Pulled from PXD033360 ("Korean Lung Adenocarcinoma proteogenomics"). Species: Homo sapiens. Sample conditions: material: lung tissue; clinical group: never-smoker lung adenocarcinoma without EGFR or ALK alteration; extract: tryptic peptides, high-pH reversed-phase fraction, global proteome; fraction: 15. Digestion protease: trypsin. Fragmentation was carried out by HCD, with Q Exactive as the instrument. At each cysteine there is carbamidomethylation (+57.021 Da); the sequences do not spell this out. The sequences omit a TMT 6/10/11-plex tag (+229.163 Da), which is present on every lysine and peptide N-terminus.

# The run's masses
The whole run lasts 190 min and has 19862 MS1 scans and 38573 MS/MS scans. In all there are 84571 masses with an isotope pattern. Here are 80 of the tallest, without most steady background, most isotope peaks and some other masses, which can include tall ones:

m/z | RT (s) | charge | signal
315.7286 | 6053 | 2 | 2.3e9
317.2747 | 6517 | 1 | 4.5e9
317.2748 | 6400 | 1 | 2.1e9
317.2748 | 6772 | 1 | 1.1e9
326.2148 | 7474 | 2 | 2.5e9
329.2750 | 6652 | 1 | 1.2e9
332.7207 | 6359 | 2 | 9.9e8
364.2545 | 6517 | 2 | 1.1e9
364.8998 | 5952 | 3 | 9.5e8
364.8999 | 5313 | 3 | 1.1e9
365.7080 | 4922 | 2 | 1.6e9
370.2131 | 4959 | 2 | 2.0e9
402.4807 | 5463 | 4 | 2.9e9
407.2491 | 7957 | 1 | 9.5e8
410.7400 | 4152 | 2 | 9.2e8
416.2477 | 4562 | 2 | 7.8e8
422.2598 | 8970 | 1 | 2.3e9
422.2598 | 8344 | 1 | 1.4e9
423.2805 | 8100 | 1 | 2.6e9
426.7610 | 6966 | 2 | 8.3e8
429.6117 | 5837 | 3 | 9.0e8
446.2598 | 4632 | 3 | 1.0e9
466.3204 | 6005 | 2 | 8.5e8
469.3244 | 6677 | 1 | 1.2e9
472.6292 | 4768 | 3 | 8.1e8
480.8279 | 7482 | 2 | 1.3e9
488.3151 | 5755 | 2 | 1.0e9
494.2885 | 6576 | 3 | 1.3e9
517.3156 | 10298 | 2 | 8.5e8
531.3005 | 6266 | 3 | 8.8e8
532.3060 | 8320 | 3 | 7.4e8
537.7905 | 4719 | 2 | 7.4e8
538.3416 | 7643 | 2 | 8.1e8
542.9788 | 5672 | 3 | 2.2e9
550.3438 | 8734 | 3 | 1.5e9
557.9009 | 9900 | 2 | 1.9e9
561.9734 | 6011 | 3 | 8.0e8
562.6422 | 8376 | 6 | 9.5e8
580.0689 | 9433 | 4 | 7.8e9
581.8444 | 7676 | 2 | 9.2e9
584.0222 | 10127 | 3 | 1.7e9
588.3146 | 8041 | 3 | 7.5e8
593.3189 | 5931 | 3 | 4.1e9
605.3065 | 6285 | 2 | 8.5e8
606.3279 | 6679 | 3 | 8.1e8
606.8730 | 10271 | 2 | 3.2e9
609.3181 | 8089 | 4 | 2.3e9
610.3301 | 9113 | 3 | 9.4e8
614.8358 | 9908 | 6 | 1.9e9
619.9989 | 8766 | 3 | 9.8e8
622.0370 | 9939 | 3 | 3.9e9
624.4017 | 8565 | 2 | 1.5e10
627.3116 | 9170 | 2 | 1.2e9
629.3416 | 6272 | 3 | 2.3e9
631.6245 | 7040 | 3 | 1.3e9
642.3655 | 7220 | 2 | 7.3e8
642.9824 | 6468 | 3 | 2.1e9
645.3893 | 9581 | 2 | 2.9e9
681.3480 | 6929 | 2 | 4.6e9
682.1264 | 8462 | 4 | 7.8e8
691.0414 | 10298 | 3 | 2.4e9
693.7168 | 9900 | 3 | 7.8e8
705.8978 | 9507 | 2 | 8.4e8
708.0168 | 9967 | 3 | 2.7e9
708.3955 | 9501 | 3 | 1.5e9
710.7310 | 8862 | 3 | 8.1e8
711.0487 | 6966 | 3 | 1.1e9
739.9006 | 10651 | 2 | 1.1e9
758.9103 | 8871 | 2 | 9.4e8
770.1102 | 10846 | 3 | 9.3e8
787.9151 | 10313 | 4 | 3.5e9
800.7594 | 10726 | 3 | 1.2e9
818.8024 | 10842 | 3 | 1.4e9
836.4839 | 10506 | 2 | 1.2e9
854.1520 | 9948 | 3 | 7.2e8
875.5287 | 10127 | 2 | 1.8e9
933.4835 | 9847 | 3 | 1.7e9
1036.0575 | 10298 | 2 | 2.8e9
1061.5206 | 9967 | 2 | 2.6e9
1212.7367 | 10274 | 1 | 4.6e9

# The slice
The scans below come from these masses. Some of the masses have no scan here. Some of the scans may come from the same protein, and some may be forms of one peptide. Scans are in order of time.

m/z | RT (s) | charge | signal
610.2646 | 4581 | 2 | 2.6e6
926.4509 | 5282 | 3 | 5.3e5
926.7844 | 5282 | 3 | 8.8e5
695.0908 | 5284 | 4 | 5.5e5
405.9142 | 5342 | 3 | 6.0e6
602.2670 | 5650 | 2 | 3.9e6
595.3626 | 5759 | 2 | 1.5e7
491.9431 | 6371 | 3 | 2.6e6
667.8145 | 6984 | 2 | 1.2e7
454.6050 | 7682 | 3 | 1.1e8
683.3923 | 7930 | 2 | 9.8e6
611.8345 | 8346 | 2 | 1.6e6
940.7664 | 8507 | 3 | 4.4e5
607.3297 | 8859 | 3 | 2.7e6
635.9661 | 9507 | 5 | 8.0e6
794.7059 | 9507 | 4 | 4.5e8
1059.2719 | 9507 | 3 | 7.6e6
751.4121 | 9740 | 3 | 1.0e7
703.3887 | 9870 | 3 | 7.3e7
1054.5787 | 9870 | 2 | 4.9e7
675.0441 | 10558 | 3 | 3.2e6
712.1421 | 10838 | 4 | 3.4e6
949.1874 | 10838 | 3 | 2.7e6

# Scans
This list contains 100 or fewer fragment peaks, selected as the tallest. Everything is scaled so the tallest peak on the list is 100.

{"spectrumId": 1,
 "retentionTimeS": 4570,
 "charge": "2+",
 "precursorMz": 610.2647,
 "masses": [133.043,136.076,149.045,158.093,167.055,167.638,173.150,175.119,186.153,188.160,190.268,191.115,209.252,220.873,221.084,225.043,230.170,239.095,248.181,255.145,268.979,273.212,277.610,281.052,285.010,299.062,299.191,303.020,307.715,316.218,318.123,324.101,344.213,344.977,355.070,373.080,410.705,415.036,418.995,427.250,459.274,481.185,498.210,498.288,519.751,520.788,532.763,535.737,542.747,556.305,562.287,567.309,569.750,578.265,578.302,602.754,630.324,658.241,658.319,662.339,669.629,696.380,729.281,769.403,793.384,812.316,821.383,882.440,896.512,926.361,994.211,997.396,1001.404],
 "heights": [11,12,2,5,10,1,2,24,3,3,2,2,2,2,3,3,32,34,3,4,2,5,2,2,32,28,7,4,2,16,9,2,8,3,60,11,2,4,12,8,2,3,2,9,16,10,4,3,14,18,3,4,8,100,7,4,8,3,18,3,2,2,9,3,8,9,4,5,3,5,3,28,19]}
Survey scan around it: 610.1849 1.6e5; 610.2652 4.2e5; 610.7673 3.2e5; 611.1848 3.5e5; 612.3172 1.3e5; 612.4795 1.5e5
Proposed sequence: NM[Oxidation]ACYCR, 0.90
Protein: Neutrophil defensin 1 (DEFA1, P59665)
Explained peaks:
mz,ion
133.04,C(cam) immonium
136.08,Y immonium
158.09,y1-17
175.12,y1
230.17,cleaved tag
316.22,a1
318.12,y2-17
344.21,b1
427.25,b2-64
481.19,y3-17
498.21,y3
498.29,b3-64
562.29,b3
578.27,parent-64(2+)
658.24,y4
658.32,b4-64
729.28,y5
812.32,y6-64
821.38,b5-64

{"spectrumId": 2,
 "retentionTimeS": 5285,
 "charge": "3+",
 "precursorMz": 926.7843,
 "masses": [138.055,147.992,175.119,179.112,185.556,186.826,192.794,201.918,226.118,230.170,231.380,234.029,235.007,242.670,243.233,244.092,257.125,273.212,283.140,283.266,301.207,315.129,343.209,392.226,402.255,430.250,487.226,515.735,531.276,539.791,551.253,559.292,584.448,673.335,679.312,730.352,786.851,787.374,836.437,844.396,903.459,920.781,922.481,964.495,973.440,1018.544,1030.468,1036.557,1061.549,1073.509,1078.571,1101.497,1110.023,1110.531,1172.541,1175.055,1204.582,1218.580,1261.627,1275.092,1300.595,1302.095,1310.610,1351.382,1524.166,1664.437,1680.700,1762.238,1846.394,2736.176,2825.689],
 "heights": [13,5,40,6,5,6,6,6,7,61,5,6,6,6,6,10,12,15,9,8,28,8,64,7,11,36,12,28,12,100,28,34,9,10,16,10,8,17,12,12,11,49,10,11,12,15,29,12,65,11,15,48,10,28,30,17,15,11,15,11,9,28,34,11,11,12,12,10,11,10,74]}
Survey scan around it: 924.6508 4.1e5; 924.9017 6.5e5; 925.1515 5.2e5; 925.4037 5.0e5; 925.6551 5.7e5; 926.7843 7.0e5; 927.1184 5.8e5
Proposed sequence: AEEGGGGGEGAAQGAAAEPGAGPAREPAR selected as M+1, 0.99
Protein: TBC1 domain family member 2B (TBC1D2B, Q9UPU7)
Explained peaks:
mz,ion
175.12,y1
226.12,internal-PGA
230.17,cleaved tag
244.09,internal-EGG
257.13,internal-AQG
273.21,a1
283.14,internal-PGAG
301.21,b1
315.13,internal-GEGA
343.21,y3
402.26,a2
430.25,b2
531.28,y11-17(2+)
539.79,y11(2+)
559.29,b3
673.34,b5
730.35,b6
787.37,b7
836.44,y8-17
844.40,b8
920.78,parent-17(3+)
964.50,y10-17
973.44,b9
1030.47,b10
1061.55,y11-17
1073.51,a11
1078.57,y11
1101.50,b11
1110.02,y26(2+)
1110.53,y26(2+) M+1
1172.54,b12
1261.63,y13-17
1300.60,b13

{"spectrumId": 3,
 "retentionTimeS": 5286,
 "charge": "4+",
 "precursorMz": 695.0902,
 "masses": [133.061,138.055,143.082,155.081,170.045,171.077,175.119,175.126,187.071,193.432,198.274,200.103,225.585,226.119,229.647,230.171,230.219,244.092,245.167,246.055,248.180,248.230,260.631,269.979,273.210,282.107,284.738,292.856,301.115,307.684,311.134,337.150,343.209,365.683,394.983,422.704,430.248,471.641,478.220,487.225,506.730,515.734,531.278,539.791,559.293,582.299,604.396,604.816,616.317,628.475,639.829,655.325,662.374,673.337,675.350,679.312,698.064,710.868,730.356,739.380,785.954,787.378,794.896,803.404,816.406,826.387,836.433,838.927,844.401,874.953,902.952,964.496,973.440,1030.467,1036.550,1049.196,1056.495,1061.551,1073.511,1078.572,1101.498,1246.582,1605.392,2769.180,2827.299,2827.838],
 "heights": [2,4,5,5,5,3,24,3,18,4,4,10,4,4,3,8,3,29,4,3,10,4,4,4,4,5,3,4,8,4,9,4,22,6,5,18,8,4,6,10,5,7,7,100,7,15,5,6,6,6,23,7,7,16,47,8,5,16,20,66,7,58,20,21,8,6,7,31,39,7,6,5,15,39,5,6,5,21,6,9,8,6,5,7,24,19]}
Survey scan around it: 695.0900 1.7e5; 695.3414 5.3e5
Proposed sequence: AEEGGGGGEGAAQGAAAEPGAGPAREPAR, 0.99
Protein: TBC1 domain family member 2B (TBC1D2B, Q9UPU7)
Explained peaks:
mz,ion
143.08,internal-AA
155.08,internal-PG
175.12,y1
187.07,internal-EG
200.10,internal-AQ
226.12,internal-PGA
230.17,cleaved tag
244.09,internal-EGG
273.21,a1
301.12,internal-EGGG
343.21,y3
430.25,b2
531.28,y11-17(2+)
539.79,y11(2+)
559.29,b3
616.32,b4
639.83,y13(2+)
655.33,b5-18
673.34,b5
675.35,y14(2+)
710.87,y15(2+)
730.36,b6
739.38,y16(2+)
787.38,b7
794.90,y17-17(2+)
803.40,y17(2+)
816.41,a8
826.39,y28(3+)
836.43,y8-17
838.93,y18(2+)
844.40,b8
902.95,y20(2+)
964.50,y10-17
973.44,b9
1030.47,b10
1061.55,y11-17
1073.51,a11
1078.57,y11
1101.50,b11

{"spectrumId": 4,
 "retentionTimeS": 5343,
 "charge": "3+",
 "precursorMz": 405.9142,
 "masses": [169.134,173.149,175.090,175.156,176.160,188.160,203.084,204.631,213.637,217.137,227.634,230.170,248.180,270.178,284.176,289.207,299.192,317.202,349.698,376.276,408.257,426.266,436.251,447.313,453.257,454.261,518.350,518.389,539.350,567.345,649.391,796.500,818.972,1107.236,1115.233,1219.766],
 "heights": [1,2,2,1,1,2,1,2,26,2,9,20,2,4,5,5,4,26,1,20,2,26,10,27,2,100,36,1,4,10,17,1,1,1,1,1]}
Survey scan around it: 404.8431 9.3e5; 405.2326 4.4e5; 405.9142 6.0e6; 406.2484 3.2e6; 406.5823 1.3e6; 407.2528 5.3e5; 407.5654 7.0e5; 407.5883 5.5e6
Proposed sequence: SHIMAAK, 0.99
Protein: T-complex protein 1 subunit epsilon (CCT5, P48643)
Explained peaks:
mz,ion
175.09,internal-MA-28
203.08,internal-MA
217.14,y4(3+)
227.63,b2(2+)
230.17,cleaved tag
284.18,b3(2+)
289.21,a1
317.20,b1
349.70,b4(2+)
376.28,y1
426.27,a2
436.25,b2-18
447.31,y2
454.26,b2
518.35,y3
539.35,a3
567.35,b3
649.39,y4

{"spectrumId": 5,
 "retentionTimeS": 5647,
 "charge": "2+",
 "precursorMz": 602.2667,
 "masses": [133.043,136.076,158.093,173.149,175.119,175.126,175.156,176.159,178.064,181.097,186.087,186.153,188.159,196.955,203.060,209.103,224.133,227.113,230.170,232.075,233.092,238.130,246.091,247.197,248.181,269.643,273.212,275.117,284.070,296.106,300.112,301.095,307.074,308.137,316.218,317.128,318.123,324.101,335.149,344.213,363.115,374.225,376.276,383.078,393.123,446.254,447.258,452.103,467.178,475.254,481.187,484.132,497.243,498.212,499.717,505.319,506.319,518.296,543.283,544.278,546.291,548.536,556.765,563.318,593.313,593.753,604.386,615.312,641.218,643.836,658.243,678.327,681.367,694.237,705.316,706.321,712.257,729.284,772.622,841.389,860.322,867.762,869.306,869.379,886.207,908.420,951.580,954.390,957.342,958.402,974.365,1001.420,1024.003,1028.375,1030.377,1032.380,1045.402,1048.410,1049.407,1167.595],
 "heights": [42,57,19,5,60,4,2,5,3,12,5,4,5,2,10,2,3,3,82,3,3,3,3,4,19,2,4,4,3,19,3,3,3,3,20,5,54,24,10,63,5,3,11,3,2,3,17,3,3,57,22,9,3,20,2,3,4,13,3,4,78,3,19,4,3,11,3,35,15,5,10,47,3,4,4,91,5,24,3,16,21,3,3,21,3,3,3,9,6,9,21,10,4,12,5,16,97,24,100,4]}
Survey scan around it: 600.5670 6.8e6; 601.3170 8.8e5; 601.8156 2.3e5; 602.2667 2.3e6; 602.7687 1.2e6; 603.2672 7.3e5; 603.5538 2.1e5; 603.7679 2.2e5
Relative to scan 1, the neutral mass is about 16.00 Da lighter. The peaks in common include that scan's b1, y1, y3, y4 and y5. Moved by the same mass: that scan's b3 to 546.29.
Proposed sequence: NMACYCR, 0.99
Protein: Neutrophil defensin 1 (DEFA1, P59665)
Explained peaks:
mz,ion
133.04,C(cam) immonium
136.08,Y immonium
158.09,y1-17
175.12,y1
230.17,cleaved tag
232.08,internal-AC
296.11,internal-CY-28
316.22,a1
318.12,y2-17
324.10,internal-CY
335.15,y2
344.21,b1
363.12,internal-MAC
447.26,a2
475.25,b2
481.19,y3-17
484.13,internal-CYC
498.21,y3
518.30,a3
546.29,b3
593.75,parent-17(2+)
641.22,y4-17
658.24,y4
678.33,a4
706.32,b4
712.26,y5-17
729.28,y5
841.39,a5
860.32,y6
869.38,b5

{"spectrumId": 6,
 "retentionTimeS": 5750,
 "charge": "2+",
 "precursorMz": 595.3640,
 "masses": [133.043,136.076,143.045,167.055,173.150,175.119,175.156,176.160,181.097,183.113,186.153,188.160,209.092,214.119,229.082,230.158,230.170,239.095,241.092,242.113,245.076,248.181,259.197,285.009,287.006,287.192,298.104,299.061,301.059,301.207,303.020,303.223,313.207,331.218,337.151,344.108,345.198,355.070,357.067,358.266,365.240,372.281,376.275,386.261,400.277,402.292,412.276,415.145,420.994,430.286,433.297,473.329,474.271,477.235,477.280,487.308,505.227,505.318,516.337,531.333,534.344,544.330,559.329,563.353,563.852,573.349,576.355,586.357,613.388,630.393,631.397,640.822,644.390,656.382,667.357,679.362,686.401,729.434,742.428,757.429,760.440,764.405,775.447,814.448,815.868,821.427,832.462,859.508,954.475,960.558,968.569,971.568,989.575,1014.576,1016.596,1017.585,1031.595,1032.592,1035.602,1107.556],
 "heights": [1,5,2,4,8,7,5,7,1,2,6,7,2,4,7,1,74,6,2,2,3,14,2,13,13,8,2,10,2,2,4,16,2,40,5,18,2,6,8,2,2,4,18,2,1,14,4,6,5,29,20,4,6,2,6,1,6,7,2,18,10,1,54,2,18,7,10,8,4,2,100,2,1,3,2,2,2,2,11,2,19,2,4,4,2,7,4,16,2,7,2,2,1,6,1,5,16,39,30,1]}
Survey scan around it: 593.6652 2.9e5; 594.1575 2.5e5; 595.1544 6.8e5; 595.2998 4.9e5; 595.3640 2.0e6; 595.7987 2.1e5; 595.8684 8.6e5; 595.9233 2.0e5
Proposed sequence: TVEPTGK, 0.99
Protein: RNA-binding protein RO60 (RO60, P10155)
Explained peaks:
mz,ion
230.17,cleaved tag
303.22,a1
331.22,b1
358.27,y1-18
376.28,y1
402.29,a2
412.28,b2-18
430.29,b2
433.30,y2
516.34,y3-18
531.33,a3
534.34,y3
559.33,b3
586.36,parent-18(2+)
613.39,y4-18
631.40,y4
656.38,b4
729.43,a5
742.43,y5-18
757.43,b5
760.44,y5
814.45,b6
859.51,y6

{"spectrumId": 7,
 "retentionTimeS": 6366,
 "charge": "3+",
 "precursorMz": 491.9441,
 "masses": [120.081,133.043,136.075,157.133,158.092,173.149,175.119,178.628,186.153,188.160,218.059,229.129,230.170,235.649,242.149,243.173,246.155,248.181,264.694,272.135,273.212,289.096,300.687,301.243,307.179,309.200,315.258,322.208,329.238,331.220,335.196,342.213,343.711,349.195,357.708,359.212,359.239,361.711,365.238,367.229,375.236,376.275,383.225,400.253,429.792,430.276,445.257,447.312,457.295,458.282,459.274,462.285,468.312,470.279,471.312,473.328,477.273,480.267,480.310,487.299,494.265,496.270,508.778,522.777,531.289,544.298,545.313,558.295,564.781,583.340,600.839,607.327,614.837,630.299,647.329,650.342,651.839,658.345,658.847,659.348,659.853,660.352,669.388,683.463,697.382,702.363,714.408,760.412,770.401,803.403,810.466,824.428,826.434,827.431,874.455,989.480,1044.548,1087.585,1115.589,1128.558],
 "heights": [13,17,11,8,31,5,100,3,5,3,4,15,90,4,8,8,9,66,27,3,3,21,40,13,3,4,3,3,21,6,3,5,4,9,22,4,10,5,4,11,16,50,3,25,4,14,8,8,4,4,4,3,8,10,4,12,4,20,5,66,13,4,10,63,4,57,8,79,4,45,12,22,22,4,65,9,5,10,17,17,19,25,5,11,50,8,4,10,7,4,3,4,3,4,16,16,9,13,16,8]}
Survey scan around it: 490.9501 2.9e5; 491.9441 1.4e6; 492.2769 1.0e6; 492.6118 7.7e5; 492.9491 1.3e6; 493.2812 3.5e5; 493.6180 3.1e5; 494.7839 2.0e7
Proposed sequence: VRDNICGALAR, 0.99
Protein: Importin-4 (IPO4, Q8TEX9)
Explained peaks:
mz,ion
133.04,C(cam) immonium
158.09,y1-17
175.12,y1
218.06,internal-CG
229.13,y2-17
230.17,cleaved tag
242.15,internal-GAL
243.17,b2(2+)
246.16,y2
272.14,internal-RD
289.10,internal-CGA
300.69,b3(2+)
301.24,a1
329.24,b1
342.21,y3-17
349.20,b4-17(2+)
357.71,b4(2+)
359.24,y3
430.28,y4
468.31,b2-17
487.30,y5
494.27,b6(2+)
522.78,b7(2+)
558.30,b8(2+)
564.78,y10-17(2+)
583.34,b3-17
614.84,b9(2+)
630.30,y6-17
647.33,y6
697.38,b4-17
714.41,b4
760.41,y7
810.47,b5-17
874.46,y8
989.48,y9
1044.55,b7
1087.59,a8
1115.59,b8
1128.56,y10-17

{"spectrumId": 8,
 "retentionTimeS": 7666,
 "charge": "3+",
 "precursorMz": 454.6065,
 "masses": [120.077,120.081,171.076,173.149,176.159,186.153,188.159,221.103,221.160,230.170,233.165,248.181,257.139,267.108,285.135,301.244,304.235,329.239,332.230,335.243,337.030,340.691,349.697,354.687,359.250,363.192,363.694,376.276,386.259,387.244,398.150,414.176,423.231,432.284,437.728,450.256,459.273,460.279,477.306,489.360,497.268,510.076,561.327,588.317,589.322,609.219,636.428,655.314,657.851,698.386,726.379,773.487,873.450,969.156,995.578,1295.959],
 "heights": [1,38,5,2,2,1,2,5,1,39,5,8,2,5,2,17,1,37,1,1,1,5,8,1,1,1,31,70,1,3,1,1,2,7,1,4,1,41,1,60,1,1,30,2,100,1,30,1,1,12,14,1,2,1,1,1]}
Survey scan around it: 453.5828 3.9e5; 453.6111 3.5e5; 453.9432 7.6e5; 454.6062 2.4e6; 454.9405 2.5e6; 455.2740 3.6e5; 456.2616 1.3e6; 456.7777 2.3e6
Proposed sequence: VMEHFIK, 0.99
Protein: Endoplasmic reticulum chaperone BiP (HSPA5, P11021)
Explained peaks:
mz,ion
120.08,F immonium
230.17,cleaved tag
257.14,internal-HF-28
267.11,internal-EH
285.14,internal-HF
301.24,a1
329.24,b1
354.69,b4-18(2+)
359.25,y1-17
363.69,b4(2+)
376.28,y1
387.24,y4(2+)
398.15,internal-MEH
414.18,internal-EHF
432.28,a2
460.28,b2
489.36,y2
561.33,a3
589.32,b3
636.43,y3
698.39,a4
726.38,b4
773.49,y4
873.45,b5

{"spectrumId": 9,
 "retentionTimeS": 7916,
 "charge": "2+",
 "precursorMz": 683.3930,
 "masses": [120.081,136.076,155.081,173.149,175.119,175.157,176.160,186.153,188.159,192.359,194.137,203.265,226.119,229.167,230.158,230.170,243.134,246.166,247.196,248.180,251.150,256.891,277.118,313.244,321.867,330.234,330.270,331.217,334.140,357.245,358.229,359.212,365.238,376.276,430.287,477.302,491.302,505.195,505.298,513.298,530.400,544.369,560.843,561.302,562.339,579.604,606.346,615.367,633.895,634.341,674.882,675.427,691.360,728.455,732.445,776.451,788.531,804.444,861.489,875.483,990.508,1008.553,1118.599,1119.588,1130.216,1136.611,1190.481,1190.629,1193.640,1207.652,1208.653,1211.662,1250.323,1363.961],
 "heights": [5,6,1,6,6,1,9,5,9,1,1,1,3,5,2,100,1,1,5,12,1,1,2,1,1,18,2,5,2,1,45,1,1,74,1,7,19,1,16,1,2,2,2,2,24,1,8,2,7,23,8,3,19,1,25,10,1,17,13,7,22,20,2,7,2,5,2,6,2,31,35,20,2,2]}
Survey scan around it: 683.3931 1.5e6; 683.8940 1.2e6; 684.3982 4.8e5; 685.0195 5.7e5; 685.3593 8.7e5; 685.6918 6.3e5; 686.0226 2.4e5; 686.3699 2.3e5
Proposed sequence: QFEGLADK, 0.99
Protein: Erlin-2 (ERLIN2, O94905)
Explained peaks:
mz,ion
120.08,F immonium
230.17,cleaved tag
277.12,internal-FE
330.23,a1
334.14,internal-FEG
358.23,b1
376.28,y1
477.30,a2
491.30,y2
505.30,b2
562.34,y3
606.35,a3
634.34,b3
674.88,parent-17(2+)
675.43,y4
691.36,b4
732.45,y5
776.45,a5
804.44,b5
861.49,y6
875.48,b6
990.51,b7
1008.55,y7

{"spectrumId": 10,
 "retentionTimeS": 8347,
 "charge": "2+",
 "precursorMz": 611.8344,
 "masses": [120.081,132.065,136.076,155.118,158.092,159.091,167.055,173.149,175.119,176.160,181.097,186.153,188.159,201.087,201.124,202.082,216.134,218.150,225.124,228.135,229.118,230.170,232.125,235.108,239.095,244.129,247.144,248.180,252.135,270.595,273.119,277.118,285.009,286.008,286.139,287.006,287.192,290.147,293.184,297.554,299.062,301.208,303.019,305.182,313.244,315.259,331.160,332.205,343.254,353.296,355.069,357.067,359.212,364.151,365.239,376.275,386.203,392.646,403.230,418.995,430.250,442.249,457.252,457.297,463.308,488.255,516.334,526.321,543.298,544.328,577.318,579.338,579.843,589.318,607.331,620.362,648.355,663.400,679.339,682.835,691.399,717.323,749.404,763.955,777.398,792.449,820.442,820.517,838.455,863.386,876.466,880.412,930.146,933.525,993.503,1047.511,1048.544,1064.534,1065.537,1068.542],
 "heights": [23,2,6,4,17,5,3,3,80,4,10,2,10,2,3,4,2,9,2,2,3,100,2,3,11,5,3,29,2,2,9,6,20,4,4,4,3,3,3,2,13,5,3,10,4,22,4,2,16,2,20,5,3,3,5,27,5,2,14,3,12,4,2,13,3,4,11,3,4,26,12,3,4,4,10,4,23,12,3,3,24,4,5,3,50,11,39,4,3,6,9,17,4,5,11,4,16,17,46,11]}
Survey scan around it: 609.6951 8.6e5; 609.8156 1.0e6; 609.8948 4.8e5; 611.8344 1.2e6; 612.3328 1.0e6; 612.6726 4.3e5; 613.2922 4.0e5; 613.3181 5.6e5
Proposed sequence: INSFELDR, 0.99
Protein: UDP-N-acetylglucosamine transferase subunit ALG14 (ALG14, Q96F25)
Explained peaks:
mz,ion
120.08,F immonium
158.09,y1-17
175.12,y1
230.17,cleaved tag
273.12,y2-17
290.15,y2
315.26,a1
343.25,b1
364.15,internal-SFE
386.20,y3-17
403.23,y3
457.30,b2
516.33,a3
526.32,b3-18
544.33,b3
663.40,a4
679.34,y5
691.40,b4
792.45,a5
820.44,b5
863.39,y7-17
880.41,y7
933.53,b6
1048.54,b7

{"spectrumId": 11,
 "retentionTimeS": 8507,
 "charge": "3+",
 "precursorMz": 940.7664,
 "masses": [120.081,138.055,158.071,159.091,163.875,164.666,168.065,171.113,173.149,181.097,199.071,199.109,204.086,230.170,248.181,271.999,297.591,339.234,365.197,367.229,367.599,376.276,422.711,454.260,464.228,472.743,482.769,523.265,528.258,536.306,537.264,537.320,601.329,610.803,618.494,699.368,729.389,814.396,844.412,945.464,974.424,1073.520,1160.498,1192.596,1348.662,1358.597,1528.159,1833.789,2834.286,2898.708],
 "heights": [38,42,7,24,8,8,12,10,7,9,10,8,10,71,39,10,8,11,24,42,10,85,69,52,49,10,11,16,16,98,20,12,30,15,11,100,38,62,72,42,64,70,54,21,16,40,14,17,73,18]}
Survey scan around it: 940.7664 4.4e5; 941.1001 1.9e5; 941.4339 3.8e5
Proposed sequence: HSFQDTQFQNPTWCDYCK, 0.99
Protein: PDZ domain-containing protein 8 (PDZD8, Q8NEN9)
Explained peaks:
mz,ion
120.08,F immonium
159.09,W immonium
171.11,internal-PT-28
181.10,internal-PT-18
199.11,internal-PT
230.17,cleaved tag
339.23,a1
365.20,b4(2+)
367.23,b1
376.28,y1
422.71,b5(2+)
454.26,b2
464.23,b6-18(2+)
528.26,b7-18(2+)
536.31,y2
537.26,b7(2+)
601.33,b3
610.80,b8(2+)
699.37,y3
729.39,b4
814.40,y4
844.41,b5
945.46,b6
974.42,y5
1073.52,b7
1160.50,y6
1348.66,b9
1358.60,y8

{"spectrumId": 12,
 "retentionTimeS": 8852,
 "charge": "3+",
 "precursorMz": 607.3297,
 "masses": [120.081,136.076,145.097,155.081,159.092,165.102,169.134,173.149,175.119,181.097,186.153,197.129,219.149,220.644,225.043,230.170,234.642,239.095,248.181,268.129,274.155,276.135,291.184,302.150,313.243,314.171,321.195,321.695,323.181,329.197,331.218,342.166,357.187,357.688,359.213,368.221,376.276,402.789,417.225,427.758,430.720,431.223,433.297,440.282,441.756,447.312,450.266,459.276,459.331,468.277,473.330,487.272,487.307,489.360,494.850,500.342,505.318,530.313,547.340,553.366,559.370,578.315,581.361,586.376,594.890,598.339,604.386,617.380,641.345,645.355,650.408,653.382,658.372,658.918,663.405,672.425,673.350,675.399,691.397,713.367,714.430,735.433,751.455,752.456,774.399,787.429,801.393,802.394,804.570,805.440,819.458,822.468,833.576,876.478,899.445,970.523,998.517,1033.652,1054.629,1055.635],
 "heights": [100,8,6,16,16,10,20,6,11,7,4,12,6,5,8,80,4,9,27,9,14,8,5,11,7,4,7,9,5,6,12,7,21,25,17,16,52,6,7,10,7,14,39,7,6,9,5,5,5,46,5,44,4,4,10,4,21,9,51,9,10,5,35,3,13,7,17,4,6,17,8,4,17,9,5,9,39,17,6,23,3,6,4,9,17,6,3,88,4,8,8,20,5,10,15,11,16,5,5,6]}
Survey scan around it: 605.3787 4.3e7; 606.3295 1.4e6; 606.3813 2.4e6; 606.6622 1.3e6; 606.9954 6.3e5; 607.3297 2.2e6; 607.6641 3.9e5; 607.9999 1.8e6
Proposed sequence: EQWEPVFQNGK, 0.99
Protein: Protein FRG1 (FRG1, Q14331)
Explained peaks:
mz,ion
120.08,F immonium
159.09,W immonium
169.13,internal-PV-28
197.13,internal-PV
230.17,cleaved tag
276.14,internal-FQ
331.22,a1
359.21,b1
376.28,y1
433.30,y2
459.28,a2
487.27,b2
530.31,y3-17
547.34,y3
645.36,a3
658.37,y4-17
673.35,b3
675.40,y4
774.40,a4
802.39,b4
805.44,y5-17
822.47,y5
899.45,b5
970.52,a6
998.52,b6

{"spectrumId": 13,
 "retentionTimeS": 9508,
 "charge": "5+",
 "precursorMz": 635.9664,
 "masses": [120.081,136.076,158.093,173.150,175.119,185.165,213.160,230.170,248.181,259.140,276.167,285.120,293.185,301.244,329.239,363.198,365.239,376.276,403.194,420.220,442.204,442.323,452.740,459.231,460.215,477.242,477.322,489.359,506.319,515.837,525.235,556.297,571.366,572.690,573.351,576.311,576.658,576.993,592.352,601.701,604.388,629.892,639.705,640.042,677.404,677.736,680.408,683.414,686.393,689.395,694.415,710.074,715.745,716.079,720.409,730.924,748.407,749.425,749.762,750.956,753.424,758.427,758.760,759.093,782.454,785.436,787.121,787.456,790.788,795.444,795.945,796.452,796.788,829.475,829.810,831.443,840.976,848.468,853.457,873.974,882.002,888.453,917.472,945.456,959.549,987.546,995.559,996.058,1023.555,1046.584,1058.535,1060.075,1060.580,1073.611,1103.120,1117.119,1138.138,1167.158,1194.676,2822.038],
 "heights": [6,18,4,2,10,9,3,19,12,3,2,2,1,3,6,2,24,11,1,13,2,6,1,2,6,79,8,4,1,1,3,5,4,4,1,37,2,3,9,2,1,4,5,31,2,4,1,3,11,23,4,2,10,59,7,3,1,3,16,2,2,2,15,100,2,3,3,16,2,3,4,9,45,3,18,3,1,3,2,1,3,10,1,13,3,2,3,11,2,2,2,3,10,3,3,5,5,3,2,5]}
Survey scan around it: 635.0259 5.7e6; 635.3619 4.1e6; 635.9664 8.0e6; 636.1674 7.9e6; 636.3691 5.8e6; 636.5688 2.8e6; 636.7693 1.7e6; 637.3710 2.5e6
Proposed sequence: VLEDSDLKKSDIDEIVLVGGSTR, 0.99
Protein: Endoplasmic reticulum chaperone BiP (HSPA5, P11021)
Explained peaks:
mz,ion
158.09,y1-17
175.12,y1
185.17,internal-IV-28
213.16,internal-IV
230.17,cleaved tag
259.14,y2-17
276.17,y2
301.24,a1
329.24,b1
363.20,y3
403.19,y4-17
420.22,y4
442.32,b2
459.23,y5-18
460.22,y5-17
477.24,y5
571.37,b3
572.69,b9(3+)
576.31,y6
601.70,b10(3+)
640.04,b11(3+)
677.74,b12(3+)
686.39,b4
689.40,y7
716.08,b13(3+)
759.09,b14(3+)
796.79,b15(3+)
829.81,b16(3+)
888.45,b6
1073.61,b13(2+)
1138.14,b14(2+)
1194.68,b15(2+)

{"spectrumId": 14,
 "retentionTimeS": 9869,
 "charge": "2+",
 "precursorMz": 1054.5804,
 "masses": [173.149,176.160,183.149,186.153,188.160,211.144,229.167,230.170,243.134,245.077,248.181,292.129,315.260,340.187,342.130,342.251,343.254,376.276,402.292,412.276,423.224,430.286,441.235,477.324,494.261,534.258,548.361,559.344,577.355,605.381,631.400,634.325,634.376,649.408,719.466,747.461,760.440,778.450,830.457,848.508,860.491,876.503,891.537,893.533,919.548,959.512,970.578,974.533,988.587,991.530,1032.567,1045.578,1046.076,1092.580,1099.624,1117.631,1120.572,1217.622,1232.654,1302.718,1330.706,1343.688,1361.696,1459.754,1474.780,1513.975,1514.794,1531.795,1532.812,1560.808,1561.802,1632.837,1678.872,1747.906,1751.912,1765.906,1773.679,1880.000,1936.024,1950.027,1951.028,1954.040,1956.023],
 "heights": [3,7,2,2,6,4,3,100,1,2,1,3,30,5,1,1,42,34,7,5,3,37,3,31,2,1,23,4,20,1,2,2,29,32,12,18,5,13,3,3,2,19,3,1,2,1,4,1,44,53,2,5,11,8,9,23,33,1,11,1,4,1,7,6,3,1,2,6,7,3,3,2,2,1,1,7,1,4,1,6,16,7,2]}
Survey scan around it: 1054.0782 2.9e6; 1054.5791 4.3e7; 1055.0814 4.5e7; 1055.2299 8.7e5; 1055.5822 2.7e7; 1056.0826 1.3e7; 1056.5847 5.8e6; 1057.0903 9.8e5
Proposed sequence: LSFGLEDEPLETATK, 0.99
Protein: Erlin-2 (ERLIN2, O94905)
Explained peaks:
mz,ion
183.15,internal-PL-28
211.14,internal-PL
230.17,cleaved tag
243.13,internal-LE
245.08,internal-ED
292.13,internal-SFG
315.26,a1
340.19,internal-EPL
342.13,internal-DEP
343.25,b1
376.28,y1
402.29,a2
412.28,b2-18
430.29,b2
441.24,internal-PLET
477.32,y2
548.36,y3
559.34,b3-18
577.36,b3
631.40,y4-18
634.38,b4
649.41,y4
719.47,a5
747.46,b5
760.44,y5-18
778.45,y5
848.51,a6
876.50,b6
891.54,y6
970.58,y7-18
988.59,y7
991.53,b7
1045.58,parent-18(2+)
1046.08,parent-17(2+)
1092.58,a8
1099.62,y8-18
1117.63,y8
1120.57,b8
1217.62,b9
1232.65,y9
1302.72,a10
1330.71,b10
1343.69,y10-18
1361.70,y10
1459.75,b11
1474.78,y11
1531.80,y12
1532.81,a12
1560.81,b12
1561.80,b12 M+1
1678.87,y13
1747.91,y14-18
1765.91,y14

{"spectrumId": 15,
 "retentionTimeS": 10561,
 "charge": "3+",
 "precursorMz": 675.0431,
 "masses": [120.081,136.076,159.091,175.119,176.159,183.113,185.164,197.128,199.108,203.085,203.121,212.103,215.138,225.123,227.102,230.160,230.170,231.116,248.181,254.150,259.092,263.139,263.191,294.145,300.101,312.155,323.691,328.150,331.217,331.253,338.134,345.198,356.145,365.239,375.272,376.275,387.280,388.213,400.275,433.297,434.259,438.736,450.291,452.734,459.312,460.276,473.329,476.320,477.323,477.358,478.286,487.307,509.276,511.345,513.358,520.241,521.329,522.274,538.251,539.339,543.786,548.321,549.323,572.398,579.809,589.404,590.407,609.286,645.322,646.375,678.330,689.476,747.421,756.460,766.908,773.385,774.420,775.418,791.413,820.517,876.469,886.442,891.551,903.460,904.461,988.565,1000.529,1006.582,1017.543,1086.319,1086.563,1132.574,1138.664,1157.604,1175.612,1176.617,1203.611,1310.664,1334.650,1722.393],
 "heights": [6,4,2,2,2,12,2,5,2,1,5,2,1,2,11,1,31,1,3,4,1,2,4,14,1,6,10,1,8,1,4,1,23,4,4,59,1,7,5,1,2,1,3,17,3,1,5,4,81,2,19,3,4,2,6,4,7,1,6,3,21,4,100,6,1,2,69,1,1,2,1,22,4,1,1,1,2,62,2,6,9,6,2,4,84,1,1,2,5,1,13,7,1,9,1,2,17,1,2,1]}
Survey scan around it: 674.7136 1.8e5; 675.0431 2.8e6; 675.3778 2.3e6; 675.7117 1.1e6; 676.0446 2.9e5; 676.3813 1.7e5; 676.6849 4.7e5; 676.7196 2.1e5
Proposed sequence: TFAPEEIS[Formyl]AMVLTK, 0.90
Protein: Endoplasmic reticulum chaperone BiP (HSPA5, P11021)
Explained peaks:
mz,ion
120.08,F immonium
197.13,internal-LT-18
199.11,internal-PE-28
203.09,internal-AM
203.12,internal-MV-28
215.14,internal-LT
227.10,internal-PE
230.16,y2-18(2+)
230.17,cleaved tag
231.12,internal-MV
259.09,internal-EE
331.22,b1
338.13,internal-PEE-18
356.15,internal-PEE
376.28,y1
450.29,a2
459.31,y2-18
460.28,b2-18
477.32,y2
478.29,b2
521.33,a3
549.32,b3
572.40,y3-18
590.41,y3
646.38,b4
689.48,y4
747.42,a5
775.42,b5
820.52,y5
876.47,a6
886.44,b6-18
891.55,y6
904.46,b6
988.57,y7-18
1006.58,y7
1017.54,b7
1132.57,b8
1175.61,a9
1176.62,a9 M+1
1203.61,b9
1334.65,b10

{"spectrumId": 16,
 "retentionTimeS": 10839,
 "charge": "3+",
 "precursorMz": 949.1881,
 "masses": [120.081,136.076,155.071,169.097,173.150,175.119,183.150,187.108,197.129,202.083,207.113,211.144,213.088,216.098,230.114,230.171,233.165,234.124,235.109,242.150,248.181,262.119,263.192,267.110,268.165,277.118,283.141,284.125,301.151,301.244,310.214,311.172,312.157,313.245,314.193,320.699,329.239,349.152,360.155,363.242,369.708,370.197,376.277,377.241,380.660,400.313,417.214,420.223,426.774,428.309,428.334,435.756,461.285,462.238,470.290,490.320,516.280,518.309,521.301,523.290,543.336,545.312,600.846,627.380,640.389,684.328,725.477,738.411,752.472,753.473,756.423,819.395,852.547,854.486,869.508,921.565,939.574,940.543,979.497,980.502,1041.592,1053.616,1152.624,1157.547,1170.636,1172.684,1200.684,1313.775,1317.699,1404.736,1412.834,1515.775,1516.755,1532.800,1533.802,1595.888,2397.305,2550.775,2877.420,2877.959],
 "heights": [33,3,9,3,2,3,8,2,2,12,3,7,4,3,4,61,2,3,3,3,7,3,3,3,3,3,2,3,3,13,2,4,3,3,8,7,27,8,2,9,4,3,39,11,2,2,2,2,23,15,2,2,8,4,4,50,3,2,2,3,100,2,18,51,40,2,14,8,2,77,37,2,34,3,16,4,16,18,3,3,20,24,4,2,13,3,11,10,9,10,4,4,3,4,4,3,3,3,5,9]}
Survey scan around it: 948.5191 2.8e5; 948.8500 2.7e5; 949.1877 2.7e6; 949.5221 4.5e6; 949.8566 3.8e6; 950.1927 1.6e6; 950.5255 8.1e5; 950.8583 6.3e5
Proposed sequence: VVDPIVSNFLQSFETAIEHNK, 0.99
Protein: DNA-directed RNA polymerase III subunit RPC1 (POLR3A, O14802)
Explained peaks:
mz,ion
120.08,F immonium
169.10,internal-VS-18
183.15,internal-PI-28
187.11,internal-VS
202.08,internal-SN
207.11,internal-SF-28
211.14,internal-PI
213.09,internal-DP
216.10,internal-QS
230.17,cleaved tag
234.12,internal-NF-28
235.11,internal-SF
242.15,internal-LQ
262.12,internal-NF
267.11,internal-EH
277.12,internal-FE
283.14,internal-VSN-18
301.15,internal-VSN
301.24,a1
310.21,internal-PIV
312.16,internal-VDP
314.19,y3(2+)
329.24,b1
349.15,internal-SNF
369.71,y4-18(2+)
376.28,y1
400.31,a2
428.31,b2
462.24,internal-SNFL
490.32,y2
521.30,y7(2+)
543.34,b3
627.38,y3
640.39,b4
725.48,a5
738.41,y4-18
753.47,b5
756.42,y4
852.55,b6
869.51,y5
921.57,b7-18
939.57,b7
940.54,y6
1041.59,y7
1053.62,b8
1152.62,y8-18
1170.64,y8
1172.68,a9
1200.68,b9
1313.78,b10
1317.70,y9
1404.74,y10
1515.78,y11-17
1532.80,y11
1533.80,y11 M+1

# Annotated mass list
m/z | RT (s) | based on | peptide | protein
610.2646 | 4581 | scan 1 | NM[Oxidation]ACYCR | DEFA1
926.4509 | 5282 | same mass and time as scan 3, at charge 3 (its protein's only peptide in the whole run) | AEEGGGGGEGAAQGAAAEPGAGPAREPAR | TBC1D2B (rests on one peptide)
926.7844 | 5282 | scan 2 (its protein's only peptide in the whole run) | AEEGGGGGEGAAQGAAAEPGAGPAREPAR selected as M+1 | TBC1D2B (rests on one peptide)
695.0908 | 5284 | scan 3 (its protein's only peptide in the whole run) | AEEGGGGGEGAAQGAAAEPGAGPAREPAR | TBC1D2B (rests on one peptide)
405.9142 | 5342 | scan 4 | SHIMAAK | CCT5
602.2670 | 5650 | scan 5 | NMACYCR | DEFA1
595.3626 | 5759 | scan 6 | TVEPTGK | RO60
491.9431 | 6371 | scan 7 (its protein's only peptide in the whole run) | VRDNICGALAR | IPO4 (rests on one peptide)
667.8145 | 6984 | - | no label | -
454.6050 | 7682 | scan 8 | VMEHFIK | HSPA5
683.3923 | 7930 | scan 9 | QFEGLADK | ERLIN2
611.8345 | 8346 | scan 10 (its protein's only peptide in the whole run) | INSFELDR | ALG14 (rests on one peptide)
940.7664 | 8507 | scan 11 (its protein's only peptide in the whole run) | HSFQDTQFQNPTWCDYCK | PDZD8 (rests on one peptide)
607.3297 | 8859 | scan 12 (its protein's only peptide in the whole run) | EQWEPVFQNGK | FRG1 (rests on one peptide)
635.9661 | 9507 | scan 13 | VLEDSDLKKSDIDEIVLVGGSTR | HSPA5
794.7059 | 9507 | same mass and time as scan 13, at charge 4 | VLEDSDLKKSDIDEIVLVGGSTR | HSPA5
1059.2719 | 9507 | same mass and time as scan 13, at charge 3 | VLEDSDLKKSDIDEIVLVGGSTR | HSPA5
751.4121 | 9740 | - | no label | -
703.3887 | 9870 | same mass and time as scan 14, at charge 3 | LSFGLEDEPLETATK | ERLIN2
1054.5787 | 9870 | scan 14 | LSFGLEDEPLETATK | ERLIN2
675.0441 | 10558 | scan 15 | TFAPEEIS[Formyl]AMVLTK | HSPA5
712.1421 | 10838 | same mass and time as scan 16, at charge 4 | VVDPIVSNFLQSFETAIEHNK | POLR3A
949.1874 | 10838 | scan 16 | VVDPIVSNFLQSFETAIEHNK | POLR3A

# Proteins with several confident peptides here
- Scans 8, 13 and 15: 3 peptides of Endoplasmic reticulum chaperone BiP (HSPA5, P11021). These scans cover residues 139-152, 262-268 and 345-367 of its 654 residues.
- Scans 9 and 14: 2 peptides of Erlin-2 (ERLIN2, O94905). These scans cover residues 315-337 of its 339 residues.